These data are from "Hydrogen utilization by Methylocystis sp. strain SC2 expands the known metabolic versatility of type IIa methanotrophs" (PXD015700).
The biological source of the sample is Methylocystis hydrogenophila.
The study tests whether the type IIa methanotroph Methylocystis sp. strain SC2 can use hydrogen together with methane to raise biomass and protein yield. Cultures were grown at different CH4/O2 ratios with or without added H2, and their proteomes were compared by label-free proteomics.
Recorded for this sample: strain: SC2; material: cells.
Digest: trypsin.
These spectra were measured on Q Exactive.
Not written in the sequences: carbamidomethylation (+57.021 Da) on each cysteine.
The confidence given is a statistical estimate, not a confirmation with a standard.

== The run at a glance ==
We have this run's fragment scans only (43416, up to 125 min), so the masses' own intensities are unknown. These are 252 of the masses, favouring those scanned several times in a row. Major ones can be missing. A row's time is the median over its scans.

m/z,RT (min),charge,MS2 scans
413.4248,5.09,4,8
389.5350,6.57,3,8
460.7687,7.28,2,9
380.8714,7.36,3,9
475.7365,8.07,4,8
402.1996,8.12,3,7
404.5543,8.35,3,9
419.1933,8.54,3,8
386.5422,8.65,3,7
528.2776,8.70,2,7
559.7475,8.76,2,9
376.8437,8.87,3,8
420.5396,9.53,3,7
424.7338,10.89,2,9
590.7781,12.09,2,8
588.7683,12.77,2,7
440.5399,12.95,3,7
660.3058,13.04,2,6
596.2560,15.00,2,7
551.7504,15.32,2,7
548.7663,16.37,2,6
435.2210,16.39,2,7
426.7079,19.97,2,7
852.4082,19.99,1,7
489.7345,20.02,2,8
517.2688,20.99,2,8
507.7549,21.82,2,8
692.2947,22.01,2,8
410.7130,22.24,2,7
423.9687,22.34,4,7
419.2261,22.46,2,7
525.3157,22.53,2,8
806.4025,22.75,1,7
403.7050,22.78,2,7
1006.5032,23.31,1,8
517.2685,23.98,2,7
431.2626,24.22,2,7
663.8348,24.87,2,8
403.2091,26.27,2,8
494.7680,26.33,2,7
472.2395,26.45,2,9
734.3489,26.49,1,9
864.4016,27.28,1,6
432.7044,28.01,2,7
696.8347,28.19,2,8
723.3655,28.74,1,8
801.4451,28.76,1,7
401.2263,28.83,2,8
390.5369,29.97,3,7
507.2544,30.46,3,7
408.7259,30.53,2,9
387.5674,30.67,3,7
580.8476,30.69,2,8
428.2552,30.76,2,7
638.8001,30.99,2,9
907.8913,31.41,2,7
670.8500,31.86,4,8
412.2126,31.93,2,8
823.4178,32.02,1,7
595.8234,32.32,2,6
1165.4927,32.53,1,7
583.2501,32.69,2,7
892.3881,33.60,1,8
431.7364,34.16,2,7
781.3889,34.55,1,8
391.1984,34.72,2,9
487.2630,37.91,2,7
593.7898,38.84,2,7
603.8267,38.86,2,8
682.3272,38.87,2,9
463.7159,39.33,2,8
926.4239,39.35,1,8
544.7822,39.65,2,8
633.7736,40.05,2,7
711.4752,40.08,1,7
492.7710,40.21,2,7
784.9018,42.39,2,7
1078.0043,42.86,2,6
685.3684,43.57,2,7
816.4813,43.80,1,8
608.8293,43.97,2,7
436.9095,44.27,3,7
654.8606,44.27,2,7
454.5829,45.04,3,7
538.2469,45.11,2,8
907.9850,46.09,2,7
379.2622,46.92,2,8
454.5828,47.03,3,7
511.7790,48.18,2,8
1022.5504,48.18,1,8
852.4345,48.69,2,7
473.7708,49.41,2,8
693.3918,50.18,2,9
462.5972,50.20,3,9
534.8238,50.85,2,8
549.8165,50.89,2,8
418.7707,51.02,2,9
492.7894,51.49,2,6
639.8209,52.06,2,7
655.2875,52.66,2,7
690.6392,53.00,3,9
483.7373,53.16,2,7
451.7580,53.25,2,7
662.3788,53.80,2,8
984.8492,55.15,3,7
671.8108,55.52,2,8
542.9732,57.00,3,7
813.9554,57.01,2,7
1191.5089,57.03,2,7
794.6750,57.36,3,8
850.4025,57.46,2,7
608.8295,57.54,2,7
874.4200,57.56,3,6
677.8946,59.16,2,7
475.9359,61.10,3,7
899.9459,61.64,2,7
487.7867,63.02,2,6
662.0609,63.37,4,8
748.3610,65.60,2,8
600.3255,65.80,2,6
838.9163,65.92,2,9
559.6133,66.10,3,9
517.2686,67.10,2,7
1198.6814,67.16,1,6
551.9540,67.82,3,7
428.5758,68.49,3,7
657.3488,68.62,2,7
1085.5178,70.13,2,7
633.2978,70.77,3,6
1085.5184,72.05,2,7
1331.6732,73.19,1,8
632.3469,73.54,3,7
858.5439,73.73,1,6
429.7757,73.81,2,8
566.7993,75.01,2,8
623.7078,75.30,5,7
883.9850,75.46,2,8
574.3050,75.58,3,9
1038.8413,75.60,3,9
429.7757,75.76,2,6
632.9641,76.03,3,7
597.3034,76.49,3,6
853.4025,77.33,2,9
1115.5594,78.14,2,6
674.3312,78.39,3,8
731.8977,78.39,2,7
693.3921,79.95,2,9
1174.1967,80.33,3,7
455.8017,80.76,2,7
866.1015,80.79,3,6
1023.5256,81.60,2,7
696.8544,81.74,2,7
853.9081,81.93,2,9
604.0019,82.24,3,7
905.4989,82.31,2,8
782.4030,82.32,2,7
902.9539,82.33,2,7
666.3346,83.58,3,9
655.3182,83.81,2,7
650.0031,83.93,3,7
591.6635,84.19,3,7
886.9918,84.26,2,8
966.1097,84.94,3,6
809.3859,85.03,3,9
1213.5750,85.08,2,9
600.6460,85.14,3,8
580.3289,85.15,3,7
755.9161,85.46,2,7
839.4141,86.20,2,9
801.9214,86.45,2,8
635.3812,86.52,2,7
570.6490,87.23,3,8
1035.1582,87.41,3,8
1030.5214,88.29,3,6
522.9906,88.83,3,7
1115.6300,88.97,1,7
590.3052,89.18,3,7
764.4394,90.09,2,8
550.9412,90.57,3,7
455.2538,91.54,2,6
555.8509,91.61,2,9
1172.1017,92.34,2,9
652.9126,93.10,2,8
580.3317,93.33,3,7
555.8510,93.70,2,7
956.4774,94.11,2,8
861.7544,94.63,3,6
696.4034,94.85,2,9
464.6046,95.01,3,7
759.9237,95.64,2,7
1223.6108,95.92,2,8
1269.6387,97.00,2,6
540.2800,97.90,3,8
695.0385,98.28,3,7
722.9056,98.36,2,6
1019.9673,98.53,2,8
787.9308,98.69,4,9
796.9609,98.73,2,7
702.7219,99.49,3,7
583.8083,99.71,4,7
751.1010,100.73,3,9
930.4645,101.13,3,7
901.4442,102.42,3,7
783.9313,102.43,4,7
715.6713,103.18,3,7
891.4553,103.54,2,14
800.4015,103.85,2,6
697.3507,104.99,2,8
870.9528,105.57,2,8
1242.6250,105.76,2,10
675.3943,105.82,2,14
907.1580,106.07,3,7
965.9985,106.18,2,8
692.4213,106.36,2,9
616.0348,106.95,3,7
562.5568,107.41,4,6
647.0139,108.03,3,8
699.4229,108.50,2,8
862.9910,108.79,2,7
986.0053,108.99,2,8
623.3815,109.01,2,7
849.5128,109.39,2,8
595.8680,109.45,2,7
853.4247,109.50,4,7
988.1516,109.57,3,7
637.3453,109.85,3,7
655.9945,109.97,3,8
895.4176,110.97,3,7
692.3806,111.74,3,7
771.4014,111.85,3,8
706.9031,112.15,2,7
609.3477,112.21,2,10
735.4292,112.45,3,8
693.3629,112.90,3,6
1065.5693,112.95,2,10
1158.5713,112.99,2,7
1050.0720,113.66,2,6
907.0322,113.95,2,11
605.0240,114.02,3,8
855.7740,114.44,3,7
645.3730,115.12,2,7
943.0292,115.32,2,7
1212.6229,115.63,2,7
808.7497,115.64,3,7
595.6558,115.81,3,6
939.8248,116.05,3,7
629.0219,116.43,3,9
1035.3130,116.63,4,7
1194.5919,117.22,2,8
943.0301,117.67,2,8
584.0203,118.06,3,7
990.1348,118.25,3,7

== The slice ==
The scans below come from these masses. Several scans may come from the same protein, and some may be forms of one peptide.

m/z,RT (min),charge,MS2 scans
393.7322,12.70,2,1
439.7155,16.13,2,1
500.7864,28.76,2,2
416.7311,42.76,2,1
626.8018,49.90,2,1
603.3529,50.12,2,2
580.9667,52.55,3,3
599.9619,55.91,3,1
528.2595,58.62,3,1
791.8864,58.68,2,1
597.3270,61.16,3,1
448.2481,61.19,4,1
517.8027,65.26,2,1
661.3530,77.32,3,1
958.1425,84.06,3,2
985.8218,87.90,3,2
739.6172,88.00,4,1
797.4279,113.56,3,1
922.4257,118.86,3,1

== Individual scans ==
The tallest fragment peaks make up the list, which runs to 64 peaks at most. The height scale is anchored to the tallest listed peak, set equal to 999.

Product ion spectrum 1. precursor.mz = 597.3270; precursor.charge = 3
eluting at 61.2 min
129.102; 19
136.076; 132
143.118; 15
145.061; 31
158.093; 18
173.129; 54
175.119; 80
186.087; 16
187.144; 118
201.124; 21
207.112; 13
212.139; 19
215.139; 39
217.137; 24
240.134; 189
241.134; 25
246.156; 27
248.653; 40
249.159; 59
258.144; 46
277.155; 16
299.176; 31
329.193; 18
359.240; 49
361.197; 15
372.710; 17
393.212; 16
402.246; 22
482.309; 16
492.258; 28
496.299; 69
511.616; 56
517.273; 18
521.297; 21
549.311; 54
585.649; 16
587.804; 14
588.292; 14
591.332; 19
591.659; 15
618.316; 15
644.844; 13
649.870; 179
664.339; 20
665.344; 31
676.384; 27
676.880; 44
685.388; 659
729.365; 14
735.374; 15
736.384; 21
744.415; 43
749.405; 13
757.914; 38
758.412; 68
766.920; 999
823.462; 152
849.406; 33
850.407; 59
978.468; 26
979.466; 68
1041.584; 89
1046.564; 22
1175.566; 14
Likeliest peptide: GSLYATRPSLFTHIAR - 99%
From: Quinone oxidoreductase (F7D13_15005, A0ABX6EKC2, Methylocystis rosea)
Interpreted peaks:
| m/z | ion |
|---|---|
| 766.920 | y13²⁺ |
| 685.388 | y12²⁺ |
| 240.134 | b3-H2O |
| 649.870 | y11²⁺ |
| 823.462 | y14²⁺ |
| 136.076 | immonium Y |
| 1041.584 | y9 |
| 175.119 | y1 |
| 496.299 | y4 |
| 758.412 | y13-NH3²⁺ |
| 249.159 | internal LY-CO |
| 511.616 | y13³⁺ |
| 549.311 | y14³⁺ |
| 173.129 | internal SL-CO |
| 359.240 | y3 |
| 258.144 | b3 |
| 676.880 | y12-NH3²⁺ |
| 744.415 | y6 |
| 248.653 | y4²⁺ |
| 757.914 | y13-H2O²⁺ |
| 299.176 | y5²⁺ |
| 145.061 | b2 |
| 492.258 | internal YATR |
| 246.156 | y2 |
| 676.384 | y12-H2O²⁺ |
| 1046.564 | b10 |
| 521.297 | y9²⁺ |
| 201.124 | internal SL |
| 329.193 | internal ATR |
| 158.093 | y1-NH3 |
| 372.710 | y6²⁺ |
| 277.155 | internal LY |

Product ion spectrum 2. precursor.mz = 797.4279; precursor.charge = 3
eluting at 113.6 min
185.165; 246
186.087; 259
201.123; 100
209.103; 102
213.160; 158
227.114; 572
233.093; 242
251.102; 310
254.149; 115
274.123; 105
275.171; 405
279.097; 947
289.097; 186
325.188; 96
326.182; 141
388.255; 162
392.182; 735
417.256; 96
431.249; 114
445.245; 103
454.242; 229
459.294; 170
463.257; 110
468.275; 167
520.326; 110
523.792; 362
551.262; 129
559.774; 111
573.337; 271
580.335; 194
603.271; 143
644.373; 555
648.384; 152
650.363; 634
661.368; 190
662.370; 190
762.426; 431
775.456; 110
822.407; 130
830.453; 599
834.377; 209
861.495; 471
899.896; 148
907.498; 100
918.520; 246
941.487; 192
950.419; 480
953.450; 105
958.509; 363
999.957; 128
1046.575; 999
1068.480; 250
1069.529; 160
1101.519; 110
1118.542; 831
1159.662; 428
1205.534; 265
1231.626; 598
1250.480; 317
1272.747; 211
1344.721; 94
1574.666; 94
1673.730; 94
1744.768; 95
Likeliest peptide: VLVHAGAGGVGQILCQWANALGAK - 60%; alternatively VLVHAGAGGVGQLLCQWANALGAK - 35%
From: Quinone oxidoreductase (F7D13_15005, A0ABX6EKC2, Methylocystis rosea)
Interpreted peaks (top candidate):
| m/z | ion |
|---|---|
| 1046.575 | b12 |
| 1118.542 | y10 |
| 830.453 | y8 |
| 1231.626 | y11 |
| 644.373 | y7 |
| 861.495 | b10 |
| 762.426 | b9 |
| 1159.662 | b13 |
| 275.171 | y3 |
| 958.509 | y9 |
| 523.792 | b12²⁺ |
| 573.337 | y6 |
| 186.087 | internal GQ |
| 918.520 | b11 |
| 185.165 | a2 |
| 1272.747 | b14 |
| 580.335 | b13²⁺ |
| 941.487 | y9-NH3 |
| 289.097 | internal CQ |
| 459.294 | y5 |
| 388.255 | y4 |
| 213.160 | b2 |
| 648.384 | b7 |
| 551.262 | y10-NH3²⁺ |
| 431.249 | b10²⁺ |
| 559.774 | y10²⁺ |
| 520.326 | b5 |
| 1101.519 | y10-NH3 |
| 274.123 | internal LC |
| 209.103 | internal HA |
| 201.123 | y2-NH3 |
| 1344.721 | y12 |

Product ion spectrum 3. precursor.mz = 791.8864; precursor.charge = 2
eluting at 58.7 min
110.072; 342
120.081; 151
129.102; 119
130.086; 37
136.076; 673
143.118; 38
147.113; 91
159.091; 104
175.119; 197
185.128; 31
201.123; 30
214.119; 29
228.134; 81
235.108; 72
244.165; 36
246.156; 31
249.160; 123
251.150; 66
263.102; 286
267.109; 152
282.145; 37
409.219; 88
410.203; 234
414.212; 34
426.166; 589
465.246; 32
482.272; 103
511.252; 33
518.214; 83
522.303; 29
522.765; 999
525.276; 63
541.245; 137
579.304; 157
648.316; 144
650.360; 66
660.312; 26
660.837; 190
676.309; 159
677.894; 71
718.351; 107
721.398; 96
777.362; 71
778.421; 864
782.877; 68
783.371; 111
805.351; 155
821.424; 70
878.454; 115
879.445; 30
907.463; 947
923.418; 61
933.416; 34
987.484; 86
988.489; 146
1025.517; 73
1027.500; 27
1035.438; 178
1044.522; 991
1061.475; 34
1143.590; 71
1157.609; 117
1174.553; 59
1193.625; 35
Likeliest peptide: FDYIHEGAQIYAR - 99%
From: Precorrin-8X methylmutase (F7D13_03740, A0ABX6EEZ2, Methylocystis rosea)
Interpreted peaks:
| m/z | ion |
|---|---|
| 522.765 | y9²⁺ |
| 1044.522 | y9 |
| 907.463 | y8 |
| 778.421 | y7 |
| 136.076 | immonium Y |
| 426.166 | b3 |
| 110.072 | immonium H |
| 263.102 | b2 |
| 175.119 | y1 |
| 660.837 | y11²⁺ |
| 676.309 | b5 |
| 579.304 | y10²⁺ |
| 805.351 | b6 |
| 267.109 | internal HE |
| 120.081 | immonium F |
| 648.316 | a5 |
| 1157.609 | y10 |
| 783.371 | parent-NH3²⁺ |
| 718.351 | y12²⁺ |
| 721.398 | y6 |
| 409.219 | y3 |
| 235.108 | a2 |
| 782.877 | parent-H2O²⁺ |
| 251.150 | internal IH |
| 650.360 | y5 |
| 1174.553 | b10 |
| 414.212 | internal YIH |
| 1061.475 | b9 |
| 933.416 | b8 |
| 246.156 | y2 |
| 522.303 | y4 |
| 1027.500 | y9-NH3 |
| 660.312 | b11-H2O²⁺ |

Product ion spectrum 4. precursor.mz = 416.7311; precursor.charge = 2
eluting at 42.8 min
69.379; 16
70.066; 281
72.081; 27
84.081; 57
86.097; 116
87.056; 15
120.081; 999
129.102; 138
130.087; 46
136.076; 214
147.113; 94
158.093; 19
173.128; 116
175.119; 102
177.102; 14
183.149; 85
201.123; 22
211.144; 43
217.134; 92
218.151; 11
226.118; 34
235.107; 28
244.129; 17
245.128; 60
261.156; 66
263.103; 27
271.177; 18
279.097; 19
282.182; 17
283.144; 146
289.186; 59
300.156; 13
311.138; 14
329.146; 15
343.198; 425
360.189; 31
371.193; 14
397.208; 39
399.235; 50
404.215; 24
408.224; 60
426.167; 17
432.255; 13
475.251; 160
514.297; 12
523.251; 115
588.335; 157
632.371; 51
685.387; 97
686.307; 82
Likeliest peptide: FPLADAAK - 99%
From: Quinone oxidoreductase (F7D13_15005, A0ABX6EKC2, Methylocystis rosea)
Interpreted peaks:
| m/z | ion |
|---|---|
| 120.081 | immonium F |
| 343.198 | y7²⁺ |
| 70.066 | immonium P |
| 475.251 | y5 |
| 588.335 | y6 |
| 129.102 | y1-H2O |
| 86.097 | immonium L/I |
| 685.387 | y7 |
| 147.113 | y1 |
| 217.134 | a2 |
| 183.149 | internal PL-CO |
| 245.128 | b2 |
| 289.186 | y3 |
| 84.081 | immonium K-NH3 |
| 130.087 | y1-NH3 |
| 211.144 | internal PL |
| 397.208 | internal PLAD |
| 404.215 | y4 |
| 201.123 | y2-NH3 |
| 271.177 | y3-H2O |
| 282.182 | internal PLA |
| 329.146 | internal ADAA |
| 371.193 | internal LADA |
| 300.156 | internal LAD |
| 218.151 | y2 |

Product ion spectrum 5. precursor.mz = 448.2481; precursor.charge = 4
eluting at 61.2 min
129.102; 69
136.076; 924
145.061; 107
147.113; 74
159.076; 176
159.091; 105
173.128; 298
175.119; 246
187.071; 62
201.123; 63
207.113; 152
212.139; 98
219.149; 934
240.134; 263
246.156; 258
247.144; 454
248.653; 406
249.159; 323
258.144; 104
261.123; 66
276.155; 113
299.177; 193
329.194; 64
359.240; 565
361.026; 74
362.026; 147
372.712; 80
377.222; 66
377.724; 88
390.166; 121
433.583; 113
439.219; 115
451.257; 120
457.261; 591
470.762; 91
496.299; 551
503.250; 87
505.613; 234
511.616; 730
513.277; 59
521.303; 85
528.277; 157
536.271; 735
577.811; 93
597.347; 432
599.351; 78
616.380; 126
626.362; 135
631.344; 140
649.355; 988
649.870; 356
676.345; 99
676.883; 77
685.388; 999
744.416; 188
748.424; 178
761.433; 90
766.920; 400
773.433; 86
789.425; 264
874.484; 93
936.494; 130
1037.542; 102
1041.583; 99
Same neutral mass as scan 1, at another charge and at about the same time. Recurring here: that scan's y5²⁺, y6, y6²⁺, y9, y11²⁺, y12²⁺, y13²⁺ and y13³⁺.
Likeliest peptide: GSLYATRPSLFTHIAR - 99%
From: Quinone oxidoreductase (F7D13_15005, A0ABX6EKC2, Methylocystis rosea)
Interpreted peaks:
| m/z | ion |
|---|---|
| 685.388 | y12²⁺ |
| 136.076 | immonium Y |
| 511.616 | y13³⁺ |
| 457.261 | y12³⁺ |
| 359.240 | y3 |
| 496.299 | y4 |
| 597.347 | y5 |
| 248.653 | y4²⁺ |
| 766.920 | y13²⁺ |
| 649.870 | y11²⁺ |
| 173.128 | internal SL-CO |
| 240.134 | b3-H2O |
| 246.156 | y2 |
| 175.119 | y1 |
| 299.177 | y5²⁺ |
| 744.416 | y6 |
| 433.583 | y11³⁺ |
| 145.061 | b2 |
| 258.144 | b3 |
| 1041.583 | y9 |
| 372.712 | y6²⁺ |
| 599.351 | y10²⁺ |
| 329.194 | internal ATR |
| 201.123 | internal SL |

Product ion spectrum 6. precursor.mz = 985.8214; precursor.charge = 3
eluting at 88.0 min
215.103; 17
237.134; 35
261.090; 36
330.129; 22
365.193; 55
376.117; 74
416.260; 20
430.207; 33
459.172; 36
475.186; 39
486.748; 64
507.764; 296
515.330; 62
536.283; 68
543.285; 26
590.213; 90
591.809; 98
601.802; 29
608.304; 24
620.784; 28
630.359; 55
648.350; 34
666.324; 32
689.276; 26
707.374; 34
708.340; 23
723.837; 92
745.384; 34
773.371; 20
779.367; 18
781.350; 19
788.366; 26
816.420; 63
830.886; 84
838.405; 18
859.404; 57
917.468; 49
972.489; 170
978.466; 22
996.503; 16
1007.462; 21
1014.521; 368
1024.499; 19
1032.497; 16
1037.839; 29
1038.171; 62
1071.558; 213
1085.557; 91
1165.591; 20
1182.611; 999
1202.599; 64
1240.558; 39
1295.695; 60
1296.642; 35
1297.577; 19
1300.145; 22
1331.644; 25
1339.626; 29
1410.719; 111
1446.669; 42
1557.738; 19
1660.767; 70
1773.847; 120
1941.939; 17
Likeliest peptide: VHQPGGPDALVMEDVDLPAPTADDVQIR - 99%
From: Quinone oxidoreductase (F7D13_15005, A0ABX6EKC2, Methylocystis rosea)
Interpreted peaks:
| m/z | ion |
|---|---|
| 1182.611 | y11 |
| 1014.521 | y9 |
| 507.764 | y9²⁺ |
| 1071.558 | b11 |
| 972.489 | b10 |
| 1773.847 | b17 |
| 1410.719 | y13 |
| 591.809 | y11²⁺ |
| 723.837 | b14²⁺ |
| 1085.557 | y10 |
| 830.886 | b16²⁺ |
| 376.117 | internal MED |
| 1660.767 | b16 |
| 536.283 | b11²⁺ |
| 486.748 | b10²⁺ |
| 1202.599 | b12 |
| 816.420 | y7 |
| 515.330 | y4 |
| 1295.695 | y12 |
| 859.404 | b9 |
| 365.193 | b3 |
| 630.359 | y5 |
| 917.468 | y8 |
| 1446.669 | b14 |
| 475.186 | internal VMED |
| 261.090 | internal ME |
| 459.172 | internal EDVD |
| 237.134 | b2 |
| 648.350 | y12²⁺ |
| 745.384 | y6 |
| 430.207 | b9²⁺ |
| 666.324 | b13²⁺ |
| 601.802 | b12²⁺ |
| 788.366 | b8 |
| 543.285 | y10²⁺ |
| 1331.644 | b13 |
| 330.129 | internal DVD |
| 1165.591 | y11-NH3 |
| 416.260 | y3 |
| 773.371 | b15²⁺ |
| 1941.939 | b19 |
| 215.103 | internal DV |
| 996.503 | y9-H2O |

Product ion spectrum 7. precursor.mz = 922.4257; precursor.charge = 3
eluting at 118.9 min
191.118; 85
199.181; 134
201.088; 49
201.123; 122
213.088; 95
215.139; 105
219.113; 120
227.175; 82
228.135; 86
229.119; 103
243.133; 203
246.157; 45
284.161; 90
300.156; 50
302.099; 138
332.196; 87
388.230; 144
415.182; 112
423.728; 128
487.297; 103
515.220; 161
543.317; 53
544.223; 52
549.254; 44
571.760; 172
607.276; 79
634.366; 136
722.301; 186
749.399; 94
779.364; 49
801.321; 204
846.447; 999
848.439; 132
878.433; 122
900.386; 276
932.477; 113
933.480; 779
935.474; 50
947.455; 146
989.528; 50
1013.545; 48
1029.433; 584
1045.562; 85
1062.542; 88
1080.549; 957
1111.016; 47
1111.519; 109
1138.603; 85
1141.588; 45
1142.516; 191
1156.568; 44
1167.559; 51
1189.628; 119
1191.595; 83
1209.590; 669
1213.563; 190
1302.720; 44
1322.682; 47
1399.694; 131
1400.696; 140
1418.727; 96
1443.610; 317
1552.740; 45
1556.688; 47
Likeliest peptide: MIHACGMVELADDIEFSPDFVAAAR - 99%
From: Precorrin-8X methylmutase (F7D13_03740, A0ABX6EEZ2, Methylocystis rosea)
Interpreted peaks:
| m/z | ion |
|---|---|
| 846.447 | y8 |
| 1080.549 | y10 |
| 933.480 | y9 |
| 1209.590 | y11 |
| 1029.433 | b9 |
| 1443.610 | b13 |
| 900.386 | b8 |
| 801.321 | b7 |
| 243.133 | internal EL |
| 1142.516 | b10 |
| 1213.563 | b11 |
| 722.301 | b13²⁺ |
| 571.760 | b10²⁺ |
| 515.220 | b9²⁺ |
| 388.230 | y4 |
| 302.099 | internal ADD |
| 634.366 | y6 |
| 423.728 | y8²⁺ |
| 201.123 | internal VE-CO |
| 415.182 | internal LADD |
| 215.139 | internal EL-CO |
| 487.297 | y5 |
| 229.119 | internal VE |
| 213.088 | internal PD |
| 749.399 | y7 |
| 1062.542 | y10-H2O |
| 607.276 | b11²⁺ |
| 300.156 | internal LAD |
| 1556.688 | b14 |
| 1322.682 | y12 |
| 1552.740 | y14 |
| 246.157 | y2 |

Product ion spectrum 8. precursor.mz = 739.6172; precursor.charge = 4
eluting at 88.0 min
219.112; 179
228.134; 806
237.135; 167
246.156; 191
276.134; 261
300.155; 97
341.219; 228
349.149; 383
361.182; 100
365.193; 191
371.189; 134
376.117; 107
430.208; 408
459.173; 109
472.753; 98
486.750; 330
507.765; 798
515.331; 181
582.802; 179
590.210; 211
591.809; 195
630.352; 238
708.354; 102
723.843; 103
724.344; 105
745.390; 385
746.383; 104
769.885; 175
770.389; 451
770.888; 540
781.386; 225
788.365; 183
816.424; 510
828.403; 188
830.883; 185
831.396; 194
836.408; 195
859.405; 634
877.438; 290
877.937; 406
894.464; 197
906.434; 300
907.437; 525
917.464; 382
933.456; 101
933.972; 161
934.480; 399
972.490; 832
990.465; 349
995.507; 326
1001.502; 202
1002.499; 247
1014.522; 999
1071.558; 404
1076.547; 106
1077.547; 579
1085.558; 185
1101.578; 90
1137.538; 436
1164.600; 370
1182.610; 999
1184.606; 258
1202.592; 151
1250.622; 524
Same neutral mass as scan 6, at another charge and at about the same time. Recurring here: scan 6's y6, y7, y8, y9, y9²⁺, y10, y11 and y11²⁺.
Likeliest peptide: VHQPGGPDALVMEDVDLPAPTADDVQIR - 99%
From: Quinone oxidoreductase (F7D13_15005, A0ABX6EKC2, Methylocystis rosea)
Interpreted peaks:
| m/z | ion |
|---|---|
| 1014.522 | y9 |
| 1182.610 | y11 |
| 972.490 | b10 |
| 228.134 | internal VQ |
| 507.765 | y9²⁺ |
| 859.405 | b9 |
| 816.424 | y7 |
| 430.208 | b9²⁺ |
| 877.937 | y16²⁺ M+1 |
| 1071.558 | b11 |
| 745.390 | y6 |
| 917.464 | y8 |
| 1164.600 | y11-H2O |
| 486.750 | b10²⁺ |
| 877.438 | y16²⁺ |
| 1184.606 | b12-H2O |
| 630.352 | y5 |
| 341.219 | internal VQI |
| 591.809 | y11²⁺ |
| 365.193 | b3 |
| 830.883 | b16²⁺ |
| 1085.558 | y10 |
| 788.365 | b8 |
| 515.331 | y4 |
| 582.802 | y11-H2O²⁺ |
| 237.135 | b2 |
| 1202.592 | b12 |
| 459.173 | internal EDVD |
| 376.117 | internal MED |
| 724.344 | b14²⁺ M+1 |
| 746.383 | y14-H2O²⁺ |
| 723.843 | b14²⁺ |
| 300.155 | internal DAL |

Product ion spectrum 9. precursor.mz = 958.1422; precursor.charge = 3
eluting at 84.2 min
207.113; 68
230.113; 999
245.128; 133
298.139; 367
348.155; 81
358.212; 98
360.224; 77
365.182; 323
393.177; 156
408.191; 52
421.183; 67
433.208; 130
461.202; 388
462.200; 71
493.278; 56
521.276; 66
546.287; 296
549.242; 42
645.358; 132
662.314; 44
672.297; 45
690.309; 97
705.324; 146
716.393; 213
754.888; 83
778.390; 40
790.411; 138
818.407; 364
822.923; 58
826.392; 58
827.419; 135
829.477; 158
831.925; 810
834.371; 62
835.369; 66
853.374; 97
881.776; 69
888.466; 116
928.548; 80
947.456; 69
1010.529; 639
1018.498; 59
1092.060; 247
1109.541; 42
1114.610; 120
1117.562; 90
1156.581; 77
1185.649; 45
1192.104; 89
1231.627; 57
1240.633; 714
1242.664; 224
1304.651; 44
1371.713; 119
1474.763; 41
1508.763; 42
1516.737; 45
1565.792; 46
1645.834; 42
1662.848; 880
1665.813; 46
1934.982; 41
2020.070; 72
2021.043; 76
Likeliest peptide: not identified

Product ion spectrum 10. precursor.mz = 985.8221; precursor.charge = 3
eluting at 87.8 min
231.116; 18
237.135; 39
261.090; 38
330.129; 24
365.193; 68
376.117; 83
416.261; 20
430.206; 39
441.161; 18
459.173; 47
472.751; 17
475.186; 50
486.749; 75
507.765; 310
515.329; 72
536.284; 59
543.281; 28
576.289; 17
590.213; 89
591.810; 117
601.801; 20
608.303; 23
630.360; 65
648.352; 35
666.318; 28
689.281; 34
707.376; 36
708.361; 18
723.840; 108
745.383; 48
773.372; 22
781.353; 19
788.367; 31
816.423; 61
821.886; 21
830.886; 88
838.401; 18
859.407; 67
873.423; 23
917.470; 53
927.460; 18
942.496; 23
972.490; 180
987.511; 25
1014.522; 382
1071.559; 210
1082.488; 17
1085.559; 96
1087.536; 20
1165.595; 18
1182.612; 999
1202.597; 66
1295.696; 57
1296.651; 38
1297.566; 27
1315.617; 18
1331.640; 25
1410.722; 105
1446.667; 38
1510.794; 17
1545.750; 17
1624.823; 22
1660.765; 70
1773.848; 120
The same precursor as scan 6 and at about the same time. Shared peaks include that scan's y9²⁺, y10, y10²⁺, y11, y11²⁺, y12, y12²⁺ and y13.
Likeliest peptide: VHQPGGPDALVMEDVDLPAPTADDVQIR - 99%
From: Quinone oxidoreductase (F7D13_15005, A0ABX6EKC2, Methylocystis rosea)
Interpreted peaks:
| m/z | ion |
|---|---|
| 1182.612 | y11 |
| 1014.522 | y9 |
| 507.765 | y9²⁺ |
| 1071.559 | b11 |
| 972.490 | b10 |
| 1773.848 | b17 |
| 591.810 | y11²⁺ |
| 723.840 | b14²⁺ |
| 1410.722 | y13 |
| 1085.559 | y10 |
| 830.886 | b16²⁺ |
| 376.117 | internal MED |
| 486.749 | b10²⁺ |
| 515.329 | y4 |
| 1660.765 | b16 |
| 365.193 | b3 |
| 859.407 | b9 |
| 1202.597 | b12 |
| 630.360 | y5 |
| 816.423 | y7 |
| 536.284 | b11²⁺ |
| 1295.696 | y12 |
| 917.470 | y8 |
| 475.186 | internal VMED |
| 745.383 | y6 |
| 459.173 | internal EDVD |
| 430.206 | b9²⁺ |
| 237.135 | b2 |
| 1446.667 | b14 |
| 261.090 | internal ME |
| 648.352 | y12²⁺ |
| 788.367 | b8 |
| 543.281 | y10²⁺ |
| 1331.640 | b13 |
| 330.129 | internal DVD |
| 773.372 | b15²⁺ |
| 1624.823 | y15 |
| 821.886 | b16-H2O²⁺ |
| 601.801 | b12²⁺ |
| 416.261 | y3 |
| 231.116 | internal VM |
| 1165.595 | y11-NH3 |
| 1545.750 | b15 |
| 576.289 | b6 |

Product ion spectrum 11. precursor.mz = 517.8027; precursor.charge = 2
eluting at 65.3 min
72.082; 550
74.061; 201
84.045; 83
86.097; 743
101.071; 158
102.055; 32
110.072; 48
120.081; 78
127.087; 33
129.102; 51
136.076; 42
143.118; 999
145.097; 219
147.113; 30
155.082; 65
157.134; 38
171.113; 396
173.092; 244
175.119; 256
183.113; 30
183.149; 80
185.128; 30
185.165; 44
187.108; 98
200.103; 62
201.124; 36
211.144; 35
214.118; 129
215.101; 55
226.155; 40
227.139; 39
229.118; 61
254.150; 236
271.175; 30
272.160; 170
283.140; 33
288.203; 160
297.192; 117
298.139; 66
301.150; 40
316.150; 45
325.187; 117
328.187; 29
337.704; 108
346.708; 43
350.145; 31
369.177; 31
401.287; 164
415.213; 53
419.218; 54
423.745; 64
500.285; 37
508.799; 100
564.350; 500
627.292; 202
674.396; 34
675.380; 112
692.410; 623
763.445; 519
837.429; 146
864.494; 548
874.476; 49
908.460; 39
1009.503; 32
Likeliest peptide: GLTAQYLLR - 99%
From: Quinone oxidoreductase (F7D13_15005, A0ABX6EKC2, Methylocystis rosea)
Interpreted peaks:
| m/z | ion |
|---|---|
| 143.118 | a2 |
| 86.097 | immonium L/I |
| 692.410 | y5 |
| 864.494 | y7 |
| 763.445 | y6 |
| 564.350 | y4 |
| 171.113 | b2 |
| 175.119 | y1 |
| 173.092 | internal TA |
| 254.150 | b3-H2O |
| 145.097 | internal TA-CO |
| 74.061 | immonium T |
| 272.160 | b3 |
| 401.287 | y3 |
| 288.203 | y2 |
| 101.071 | immonium Q |
| 325.187 | b4-H2O |
| 675.380 | y5-NH3 |
| 508.799 | parent-H2O²⁺ |
| 84.045 | immonium Q-NH3 |
| 155.082 | internal TA-H2O |
| 423.745 | y7-H2O²⁺ |
| 200.103 | internal AQ |
| 346.708 | y5²⁺ |
| 136.076 | immonium Y |
| 301.150 | internal TAQ |
| 283.140 | internal TAQ-H2O |
| 271.175 | y2-NH3 |

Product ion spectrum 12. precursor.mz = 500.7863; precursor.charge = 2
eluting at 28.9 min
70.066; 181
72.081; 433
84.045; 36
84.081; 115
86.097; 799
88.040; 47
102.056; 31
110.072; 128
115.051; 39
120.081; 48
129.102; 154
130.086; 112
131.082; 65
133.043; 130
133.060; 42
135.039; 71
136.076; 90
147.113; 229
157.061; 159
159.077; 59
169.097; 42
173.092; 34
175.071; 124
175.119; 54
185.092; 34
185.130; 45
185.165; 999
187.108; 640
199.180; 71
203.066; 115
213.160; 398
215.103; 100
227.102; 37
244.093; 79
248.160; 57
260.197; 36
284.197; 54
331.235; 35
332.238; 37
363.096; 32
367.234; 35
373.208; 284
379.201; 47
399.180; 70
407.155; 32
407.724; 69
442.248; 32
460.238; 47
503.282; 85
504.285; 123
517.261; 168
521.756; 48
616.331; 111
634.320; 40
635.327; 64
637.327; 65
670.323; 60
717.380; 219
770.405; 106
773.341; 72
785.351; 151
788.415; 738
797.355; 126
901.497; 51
Likeliest peptide: VIATVGSPEK - 99%
From: Quinone oxidoreductase (F7D13_15005, A0ABX6EKC2, Methylocystis rosea)
Interpreted peaks:
| m/z | ion |
|---|---|
| 185.165 | a2 |
| 86.097 | immonium L/I |
| 788.415 | y8 |
| 72.081 | immonium V |
| 213.160 | b2 |
| 373.208 | y3 |
| 147.113 | y1 |
| 717.380 | y7 |
| 70.066 | immonium P |
| 517.261 | y5 |
| 129.102 | y1-H2O |
| 84.081 | immonium K-NH3 |
| 130.086 | y1-NH3 |
| 616.331 | y6 |
| 770.405 | y8-H2O |
| 284.197 | b3 |
| 901.497 | y9 |
| 460.238 | y4 |
| 185.130 | internal IA |
| 227.102 | internal PE |
| 84.045 | immonium E-H2O |
| 367.234 | b4-H2O |
| 185.092 | internal SP |
| 173.092 | internal AT |
| 442.248 | y9-H2O²⁺ |
| 102.056 | immonium E |

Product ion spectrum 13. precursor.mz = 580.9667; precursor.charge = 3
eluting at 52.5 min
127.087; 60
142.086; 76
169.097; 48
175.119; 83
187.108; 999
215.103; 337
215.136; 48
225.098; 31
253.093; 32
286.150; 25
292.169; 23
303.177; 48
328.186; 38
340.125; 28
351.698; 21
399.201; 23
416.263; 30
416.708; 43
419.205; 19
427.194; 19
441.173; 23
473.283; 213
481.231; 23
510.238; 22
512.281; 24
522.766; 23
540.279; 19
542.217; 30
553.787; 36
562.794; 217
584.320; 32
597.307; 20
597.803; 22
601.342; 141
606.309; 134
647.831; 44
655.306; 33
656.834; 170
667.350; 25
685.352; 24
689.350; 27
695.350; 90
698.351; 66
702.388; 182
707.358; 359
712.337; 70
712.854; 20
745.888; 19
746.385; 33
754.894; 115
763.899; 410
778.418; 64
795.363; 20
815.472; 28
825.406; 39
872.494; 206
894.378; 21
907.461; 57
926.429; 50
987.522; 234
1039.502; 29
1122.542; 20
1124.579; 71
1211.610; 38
Likeliest peptide: RFDYIHEGAQIYAR as its M+2 isotope - 45%
From: Precorrin-8X methylmutase (F7D13_03740, A0ABX6EEZ2, Methylocystis rosea), if the peptide is right
Interpreted peaks:
| m/z | ion |
|---|---|
| 656.834 | b11-H2O²⁺ |
| 695.350 | b5 |
| 175.119 | y1 |
| 778.418 | y7 |
| 907.461 | y8 |
| 416.708 | b6²⁺ |
| 522.766 | y9²⁺ |
| 481.231 | b7²⁺ |
| 419.205 | b3 |

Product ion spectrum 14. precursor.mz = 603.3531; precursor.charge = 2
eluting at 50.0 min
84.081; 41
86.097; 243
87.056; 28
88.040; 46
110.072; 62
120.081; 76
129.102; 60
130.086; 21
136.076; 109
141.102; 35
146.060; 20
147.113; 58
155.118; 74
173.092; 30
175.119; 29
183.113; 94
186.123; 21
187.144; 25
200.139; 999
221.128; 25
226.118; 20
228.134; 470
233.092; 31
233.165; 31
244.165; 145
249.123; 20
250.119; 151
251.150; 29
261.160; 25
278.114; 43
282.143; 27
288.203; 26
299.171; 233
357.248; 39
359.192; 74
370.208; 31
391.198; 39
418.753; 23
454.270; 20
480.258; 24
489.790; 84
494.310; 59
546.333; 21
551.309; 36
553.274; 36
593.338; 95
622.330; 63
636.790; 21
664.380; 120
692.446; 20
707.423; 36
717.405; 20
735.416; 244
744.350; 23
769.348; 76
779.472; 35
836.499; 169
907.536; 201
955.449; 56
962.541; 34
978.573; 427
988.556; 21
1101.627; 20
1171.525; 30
Likeliest peptide: NIAAGSVVHLPK - 99%
From: Quinone oxidoreductase (F7D13_15005, A0ABX6EKC2, Methylocystis rosea)
Interpreted peaks:
| m/z | ion |
|---|---|
| 200.139 | a2 |
| 228.134 | b2 |
| 978.573 | y10 |
| 86.097 | immonium L/I |
| 299.171 | b3 |
| 907.536 | y9 |
| 836.499 | y8 |
| 244.165 | y2 |
| 489.790 | y10²⁺ |
| 110.072 | immonium H |
| 129.102 | y1-H2O |
| 494.310 | y4 |
| 147.113 | y1 |
| 84.081 | immonium K-NH3 |
| 357.248 | y3 |
| 779.472 | y7 |
| 962.541 | b10 |
| 370.208 | b4 |
| 251.150 | internal HL |
| 87.056 | a1 |
| 282.143 | b3-NH3 |
| 418.753 | y8²⁺ |
| 130.086 | y1-NH3 |
| 546.333 | y11²⁺ |
| 454.270 | y9²⁺ |
| 692.446 | y6 |
Another precursor seems to contribute: NYLFTSESVSEGHPDK, 3+, precursor 603.95. Ions: b2 278.114, y3 359.192, b3 391.198, y5 553.274, y7 769.348, y9 955.449, y11 1171.525

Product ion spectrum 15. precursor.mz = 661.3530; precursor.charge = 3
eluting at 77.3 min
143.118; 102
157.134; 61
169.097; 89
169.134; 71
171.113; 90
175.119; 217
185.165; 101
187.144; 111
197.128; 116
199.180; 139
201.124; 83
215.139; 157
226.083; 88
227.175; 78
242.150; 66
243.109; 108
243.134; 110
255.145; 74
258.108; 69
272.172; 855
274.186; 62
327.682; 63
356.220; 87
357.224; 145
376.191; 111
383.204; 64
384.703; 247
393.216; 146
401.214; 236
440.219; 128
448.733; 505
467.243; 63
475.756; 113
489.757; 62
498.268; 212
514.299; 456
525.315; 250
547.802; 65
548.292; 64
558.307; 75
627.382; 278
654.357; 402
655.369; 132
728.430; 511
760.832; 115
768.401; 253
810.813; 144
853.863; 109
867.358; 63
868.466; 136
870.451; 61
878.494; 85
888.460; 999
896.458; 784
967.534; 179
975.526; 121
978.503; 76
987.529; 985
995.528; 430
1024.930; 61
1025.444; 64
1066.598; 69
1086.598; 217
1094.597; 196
Likeliest peptide: SRLPAENQVVCTLLEPR - 99%
From: Precorrin-8X methylmutase (F7D13_03740, A0ABX6EEZ2, Methylocystis rosea)
Interpreted peaks:
| m/z | ion |
|---|---|
| 888.460 | y7 |
| 987.529 | y8 |
| 272.172 | y2 |
| 896.458 | b8 |
| 728.430 | y6 |
| 448.733 | b8²⁺ |
| 514.299 | y4 |
| 995.528 | b9 |
| 654.357 | b6 |
| 627.382 | y5 |
| 768.401 | b7 |
| 525.315 | b5 |
| 384.703 | b7²⁺ |
| 401.214 | y3 |
| 1086.598 | y9 |
| 175.119 | y1 |
| 498.268 | b9²⁺ |
| 1094.597 | b10 |
| 967.534 | a9 |
| 215.139 | internal TL |
| 357.224 | b3 |
| 199.180 | internal LL-CO |
| 868.466 | a8 |
| 440.219 | b8-NH3²⁺ |
| 197.128 | internal TL-H2O |
| 376.191 | b7-NH3²⁺ |
| 187.144 | internal TL-CO |
| 243.134 | internal LE |
| 243.109 | internal NQ |
| 169.097 | internal PA |
| 356.220 | internal LLE |
| 227.175 | internal LL |
| 978.503 | b9-NH3 |
| 255.145 | y2-NH3 |
| 1066.598 | a10 |
| 547.802 | b10²⁺ |
| 383.204 | y3-H2O |
| 327.682 | b6²⁺ |
| 489.757 | b9-NH3²⁺ |
| 870.451 | y7-H2O |

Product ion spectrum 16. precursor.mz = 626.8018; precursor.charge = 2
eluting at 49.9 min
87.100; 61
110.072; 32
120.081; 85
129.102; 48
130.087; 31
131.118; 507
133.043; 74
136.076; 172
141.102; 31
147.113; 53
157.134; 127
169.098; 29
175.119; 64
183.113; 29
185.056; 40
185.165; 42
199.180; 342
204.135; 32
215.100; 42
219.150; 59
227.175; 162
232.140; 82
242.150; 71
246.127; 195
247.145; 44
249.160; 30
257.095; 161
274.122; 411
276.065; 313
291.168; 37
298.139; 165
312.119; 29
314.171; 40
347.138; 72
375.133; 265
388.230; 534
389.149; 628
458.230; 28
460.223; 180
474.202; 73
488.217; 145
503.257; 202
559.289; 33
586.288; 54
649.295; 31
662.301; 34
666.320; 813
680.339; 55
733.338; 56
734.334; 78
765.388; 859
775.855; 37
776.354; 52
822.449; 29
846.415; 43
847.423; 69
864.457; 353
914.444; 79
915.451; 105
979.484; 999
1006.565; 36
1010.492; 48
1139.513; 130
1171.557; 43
Likeliest peptide: LCDVVYDGVGR - 99%
From: Quinone oxidoreductase (F7D13_15005, A0ABX6EKC2, Methylocystis rosea)
Interpreted peaks:
| m/z | ion |
|---|---|
| 979.484 | y9 |
| 765.388 | y7 |
| 666.320 | y6 |
| 389.149 | b3 |
| 388.230 | y4 |
| 274.122 | b2 |
| 864.457 | y8 |
| 276.065 | internal CD |
| 375.133 | internal CDV |
| 503.257 | y5 |
| 246.127 | a2 |
| 460.223 | a4 |
| 136.076 | immonium Y |
| 488.217 | b4 |
| 1139.513 | y10 |
| 232.140 | y2 |
| 133.043 | immonium C(cam) |
| 474.202 | internal CDVV |
| 847.423 | y8-NH3 |
| 175.119 | y1 |
| 314.171 | internal DVV |
| 649.295 | y6-NH3 |

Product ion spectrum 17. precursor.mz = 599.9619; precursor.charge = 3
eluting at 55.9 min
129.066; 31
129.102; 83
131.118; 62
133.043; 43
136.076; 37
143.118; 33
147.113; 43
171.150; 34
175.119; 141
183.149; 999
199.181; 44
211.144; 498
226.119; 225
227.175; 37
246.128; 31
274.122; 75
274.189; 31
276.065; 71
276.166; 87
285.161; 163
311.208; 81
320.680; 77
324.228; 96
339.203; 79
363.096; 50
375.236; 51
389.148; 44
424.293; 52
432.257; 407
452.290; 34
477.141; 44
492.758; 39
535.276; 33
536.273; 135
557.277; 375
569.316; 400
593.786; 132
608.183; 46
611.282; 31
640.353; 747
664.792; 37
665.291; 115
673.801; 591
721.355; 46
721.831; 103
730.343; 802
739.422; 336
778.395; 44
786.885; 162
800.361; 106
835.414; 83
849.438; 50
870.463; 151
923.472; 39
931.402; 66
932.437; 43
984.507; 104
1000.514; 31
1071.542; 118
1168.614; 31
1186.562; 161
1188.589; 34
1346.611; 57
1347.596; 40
Likeliest peptide: GAPILCDSNMVAHGVTR - 99%
From: Precorrin-8X methylmutase (F7D13_03740, A0ABX6EEZ2, Methylocystis rosea)
Interpreted peaks:
| m/z | ion |
|---|---|
| 183.149 | internal PI-CO |
| 730.343 | y13²⁺ |
| 640.353 | y6 |
| 673.801 | y12²⁺ |
| 211.144 | internal PI |
| 432.257 | y4 |
| 569.316 | y5 |
| 557.277 | y15³⁺ |
| 739.422 | y7 |
| 226.119 | b3 |
| 285.161 | y5²⁺ |
| 786.885 | y14²⁺ |
| 1186.562 | y11 |
| 870.463 | y8 |
| 175.119 | y1 |
| 536.273 | y10²⁺ |
| 593.786 | y11²⁺ |
| 1071.542 | y10 |
| 665.291 | y12-NH3²⁺ |
| 984.507 | y9 |
| 721.831 | y13-NH3²⁺ |
| 324.228 | internal PIL |
| 276.166 | y2 |
| 835.414 | y15²⁺ |
| 311.208 | a4 |
| 339.203 | b4 |
| 320.680 | y6²⁺ |
| 274.122 | internal LC |
| 276.065 | internal CD |
| 424.293 | a5 |
| 375.236 | y3 |
| 363.096 | internal CDS |
| 199.181 | internal IL-CO |
| 389.148 | internal LCD |
| 477.141 | internal CDSN |
| 133.043 | immonium C(cam) |
| 492.758 | y9²⁺ |
| 664.792 | y12-H2O²⁺ |
| 227.175 | internal IL |
| 452.290 | b5 |
| 246.128 | internal LC-CO |
| 129.066 | b2 |

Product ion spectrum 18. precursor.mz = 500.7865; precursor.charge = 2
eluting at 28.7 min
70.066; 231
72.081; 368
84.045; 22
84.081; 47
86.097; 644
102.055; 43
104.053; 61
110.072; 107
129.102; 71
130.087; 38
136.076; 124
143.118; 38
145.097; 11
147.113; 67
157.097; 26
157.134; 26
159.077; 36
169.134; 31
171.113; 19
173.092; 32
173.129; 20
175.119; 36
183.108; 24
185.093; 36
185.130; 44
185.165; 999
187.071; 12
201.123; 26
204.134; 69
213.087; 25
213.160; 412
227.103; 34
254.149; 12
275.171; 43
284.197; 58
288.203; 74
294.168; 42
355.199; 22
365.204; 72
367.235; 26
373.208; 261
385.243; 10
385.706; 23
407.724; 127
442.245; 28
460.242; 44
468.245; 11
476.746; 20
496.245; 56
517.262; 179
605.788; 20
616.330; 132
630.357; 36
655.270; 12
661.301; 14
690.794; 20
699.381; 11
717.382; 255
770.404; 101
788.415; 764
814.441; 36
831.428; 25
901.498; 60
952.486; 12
The same precursor as scan 12 and at about the same time. Recurring here: scan 12's y1, y3, y4, y5, y6, y7, y8 and y9.
Likeliest peptide: VIATVGSPEK - 99%
From: Quinone oxidoreductase (F7D13_15005, A0ABX6EKC2, Methylocystis rosea)
Interpreted peaks:
| m/z | ion |
|---|---|
| 185.165 | a2 |
| 788.415 | y8 |
| 86.097 | immonium L/I |
| 213.160 | b2 |
| 72.081 | immonium V |
| 373.208 | y3 |
| 717.382 | y7 |
| 70.066 | immonium P |
| 517.262 | y5 |
| 616.330 | y6 |
| 770.404 | y8-H2O |
| 129.102 | y1-H2O |
| 147.113 | y1 |
| 901.498 | y9 |
| 284.197 | b3 |
| 84.081 | immonium K-NH3 |
| 460.242 | y4 |
| 185.130 | internal IA |
| 102.055 | immonium E |
| 130.087 | y1-NH3 |
| 185.093 | internal SP |
| 227.103 | internal PE |
| 173.092 | internal AT |
| 442.245 | y9-H2O²⁺ |
| 201.123 | internal TV |
| 157.097 | internal VG |
| 157.134 | internal IA-CO |
| 367.235 | b4-H2O |
| 385.706 | y8-H2O²⁺ |
| 84.045 | immonium E-H2O |
| 355.199 | y3-H2O |
| 173.129 | internal TV-CO |
| 145.097 | internal AT-CO |
| 385.243 | b4 |

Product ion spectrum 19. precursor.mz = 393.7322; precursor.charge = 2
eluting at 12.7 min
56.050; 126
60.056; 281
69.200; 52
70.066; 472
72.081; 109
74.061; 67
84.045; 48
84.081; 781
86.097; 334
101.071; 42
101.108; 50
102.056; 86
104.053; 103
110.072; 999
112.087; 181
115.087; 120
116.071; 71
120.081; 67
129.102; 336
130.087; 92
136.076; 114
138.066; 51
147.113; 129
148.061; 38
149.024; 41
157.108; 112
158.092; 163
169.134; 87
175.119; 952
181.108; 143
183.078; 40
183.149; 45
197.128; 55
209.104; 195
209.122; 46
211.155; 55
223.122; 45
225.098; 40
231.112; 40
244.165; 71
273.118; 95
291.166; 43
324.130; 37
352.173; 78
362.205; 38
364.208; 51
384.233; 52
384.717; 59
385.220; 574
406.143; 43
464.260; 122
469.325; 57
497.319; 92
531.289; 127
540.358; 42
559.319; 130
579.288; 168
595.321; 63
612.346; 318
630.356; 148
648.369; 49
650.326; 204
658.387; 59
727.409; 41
Likeliest peptide: RAAIAER - 15%; alternatively RALAEAR - 5%
Interpreted peaks (top candidate):
| m/z | ion |
|---|---|
| 175.119 | y1 |
| 385.220 | parent-NH3²⁺ |
| 86.097 | immonium L/I |
| 612.346 | b6 |
| 112.087 | immonium R-NH3 |
| 158.092 | y1-NH3 |
| 630.356 | y6 |
| 559.319 | y5 |
| 157.108 | y1-H2O |
| 102.056 | immonium E |
| 595.321 | b6-NH3 |
| 84.045 | immonium E-H2O |

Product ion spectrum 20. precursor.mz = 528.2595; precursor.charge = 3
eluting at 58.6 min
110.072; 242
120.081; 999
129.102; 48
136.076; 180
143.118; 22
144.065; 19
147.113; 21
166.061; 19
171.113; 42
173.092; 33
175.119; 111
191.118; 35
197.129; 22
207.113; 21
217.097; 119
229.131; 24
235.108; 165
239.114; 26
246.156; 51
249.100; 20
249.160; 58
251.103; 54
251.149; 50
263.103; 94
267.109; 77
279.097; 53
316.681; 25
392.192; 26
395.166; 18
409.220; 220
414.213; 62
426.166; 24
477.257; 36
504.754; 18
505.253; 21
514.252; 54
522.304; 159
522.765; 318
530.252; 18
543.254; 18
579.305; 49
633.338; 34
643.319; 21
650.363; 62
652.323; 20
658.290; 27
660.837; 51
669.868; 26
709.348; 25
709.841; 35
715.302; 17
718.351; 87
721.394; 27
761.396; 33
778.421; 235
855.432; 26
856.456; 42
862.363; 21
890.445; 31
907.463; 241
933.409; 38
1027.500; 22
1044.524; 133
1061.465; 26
The same neutral mass as scan 3, at another charge and at about the same time. Shared peaks include that scan's y6, y7, y8, y9, y9²⁺, y10²⁺, y11²⁺ and y12²⁺.
Likeliest peptide: FDYIHEGAQIYAR - 99%
From: Precorrin-8X methylmutase (F7D13_03740, A0ABX6EEZ2, Methylocystis rosea)
Interpreted peaks:
| m/z | ion |
|---|---|
| 120.081 | immonium F |
| 522.765 | y9²⁺ |
| 110.072 | immonium H |
| 907.463 | y8 |
| 778.421 | y7 |
| 409.220 | y3 |
| 136.076 | immonium Y |
| 235.108 | a2 |
| 522.304 | y4 |
| 1044.524 | y9 |
| 175.119 | y1 |
| 263.103 | b2 |
| 718.351 | y12²⁺ |
| 267.109 | internal HE |
| 650.363 | y5 |
| 414.213 | internal YIH |
| 514.252 | y9-NH3²⁺ |
| 251.103 | internal DY-CO |
| 279.097 | internal DY |
| 660.837 | y11²⁺ |
| 246.156 | y2 |
| 251.149 | internal IH |
| 579.305 | y10²⁺ |
| 933.409 | b8 |
| 709.841 | y12-NH3²⁺ |
| 633.338 | y5-NH3 |
| 761.396 | y7-NH3 |
| 890.445 | y8-NH3 |
| 721.394 | y6 |
| 1061.465 | b9 |
| 392.192 | y3-NH3 |
| 239.114 | internal HE-CO |
| 709.348 | y12-H2O²⁺ |
| 426.166 | b3 |
| 229.131 | y2-NH3 |
| 1027.500 | y9-NH3 |
| 652.323 | y11-NH3²⁺ |
| 249.100 | internal HE-H2O |
| 395.166 | internal HEGA |
| 543.254 | internal YIHE |

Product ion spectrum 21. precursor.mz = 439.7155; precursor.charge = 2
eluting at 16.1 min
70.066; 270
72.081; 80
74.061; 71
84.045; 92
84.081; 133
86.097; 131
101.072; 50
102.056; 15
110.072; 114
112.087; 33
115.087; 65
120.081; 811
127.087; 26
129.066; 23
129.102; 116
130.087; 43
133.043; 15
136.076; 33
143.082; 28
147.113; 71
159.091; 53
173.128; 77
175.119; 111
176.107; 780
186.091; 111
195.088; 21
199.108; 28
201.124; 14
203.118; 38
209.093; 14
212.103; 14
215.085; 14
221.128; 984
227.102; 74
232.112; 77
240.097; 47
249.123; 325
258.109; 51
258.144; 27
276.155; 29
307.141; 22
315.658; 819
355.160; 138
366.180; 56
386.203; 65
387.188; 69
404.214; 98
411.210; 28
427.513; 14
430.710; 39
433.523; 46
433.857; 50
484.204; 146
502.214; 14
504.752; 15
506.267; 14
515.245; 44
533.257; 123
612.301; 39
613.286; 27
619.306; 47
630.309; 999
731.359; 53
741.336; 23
Likeliest peptide: FTPEQEK - 99%
From: Precorrin-8X methylmutase (F7D13_03740, A0ABX6EEZ2, Methylocystis rosea)
Interpreted peaks:
| m/z | ion |
|---|---|
| 630.309 | y5 |
| 221.128 | a2 |
| 315.658 | y5²⁺ |
| 120.081 | immonium F |
| 249.123 | b2 |
| 70.066 | immonium P |
| 484.204 | internal PEQE |
| 355.160 | internal PEQ |
| 84.081 | immonium K-NH3 |
| 533.257 | y4 |
| 129.102 | y1-H2O |
| 404.214 | y3 |
| 84.045 | immonium E-H2O |
| 227.102 | internal PE |
| 74.061 | immonium T |
| 147.113 | y1 |
| 387.188 | y3-NH3 |
| 386.203 | y3-H2O |
| 366.180 | y6²⁺ |
| 731.359 | y6 |
| 258.109 | internal EQ |
| 101.072 | immonium Q |
| 240.097 | internal EQ-H2O |
| 515.245 | y4-H2O |
| 130.087 | y1-NH3 |
| 612.301 | y5-H2O |
| 430.710 | parent-H2O²⁺ |
| 276.155 | y2 |
| 199.108 | internal TP |
| 613.286 | y5-NH3 |
| 258.144 | y2-H2O |
| 307.141 | y5-NH3²⁺ |
| 102.056 | immonium E |
| 209.093 | internal PE-H2O |

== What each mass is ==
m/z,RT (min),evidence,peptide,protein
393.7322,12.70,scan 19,RAAIAER (only a guess),-
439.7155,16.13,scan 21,FTPEQEK,Precorrin-8X methylmutase (A0ABX6EEZ2)
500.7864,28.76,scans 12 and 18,VIATVGSPEK,Quinone oxidoreductase (A0ABX6EKC2)
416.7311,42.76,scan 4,FPLADAAK,Quinone oxidoreductase (A0ABX6EKC2)
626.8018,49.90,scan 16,LCDVVYDGVGR,Quinone oxidoreductase (A0ABX6EKC2)
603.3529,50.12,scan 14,NIAAGSVVHLPK,Quinone oxidoreductase (A0ABX6EKC2)
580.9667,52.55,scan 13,RFDYIHEGAQIYAR as its M+2 isotope (only a guess),"Precorrin-8X methylmutase (A0ABX6EEZ2), if the peptide is right"
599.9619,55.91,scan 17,GAPILCDSNMVAHGVTR,Precorrin-8X methylmutase (A0ABX6EEZ2)
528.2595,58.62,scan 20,FDYIHEGAQIYAR,Precorrin-8X methylmutase (A0ABX6EEZ2)
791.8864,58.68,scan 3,FDYIHEGAQIYAR,Precorrin-8X methylmutase (A0ABX6EEZ2)
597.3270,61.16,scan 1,GSLYATRPSLFTHIAR,Quinone oxidoreductase (A0ABX6EKC2)
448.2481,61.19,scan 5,GSLYATRPSLFTHIAR,Quinone oxidoreductase (A0ABX6EKC2)
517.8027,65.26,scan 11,GLTAQYLLR,Quinone oxidoreductase (A0ABX6EKC2)
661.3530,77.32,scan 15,SRLPAENQVVCTLLEPR,Precorrin-8X methylmutase (A0ABX6EEZ2)
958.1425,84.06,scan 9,not assigned,-
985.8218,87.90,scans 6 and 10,VHQPGGPDALVMEDVDLPAPTADDVQIR,Quinone oxidoreductase (A0ABX6EKC2)
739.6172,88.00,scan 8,VHQPGGPDALVMEDVDLPAPTADDVQIR,Quinone oxidoreductase (A0ABX6EKC2)
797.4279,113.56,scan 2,VLVHAGAGGVGQILCQWANALGAK (I or L uncertain),Quinone oxidoreductase (A0ABX6EKC2)
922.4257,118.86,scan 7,MIHACGMVELADDIEFSPDFVAAAR,Precorrin-8X methylmutase (A0ABX6EEZ2)

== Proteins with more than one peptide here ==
- Scans 1, 2, 4, 5, 6, 8, 10, 11, 12, 14, 16 and 18: 8 peptides of Quinone oxidoreductase (F7D13_15005, A0ABX6EKC2, Methylocystis rosea). These scans cover residues 7-34, 98-109, 123-131, 142-175, 207-217, 255-270 and 298-305 of its 323 residues.
- Scans 3, 7, 15, 17, 20 and 21: 5 peptides of Precorrin-8X methylmutase (F7D13_03740, A0ABX6EEZ2, Methylocystis rosea). These scans cover residues 5-17, 31-37, 42-66 and 72-105 of its 210 residues. Scan 13 may belong here too.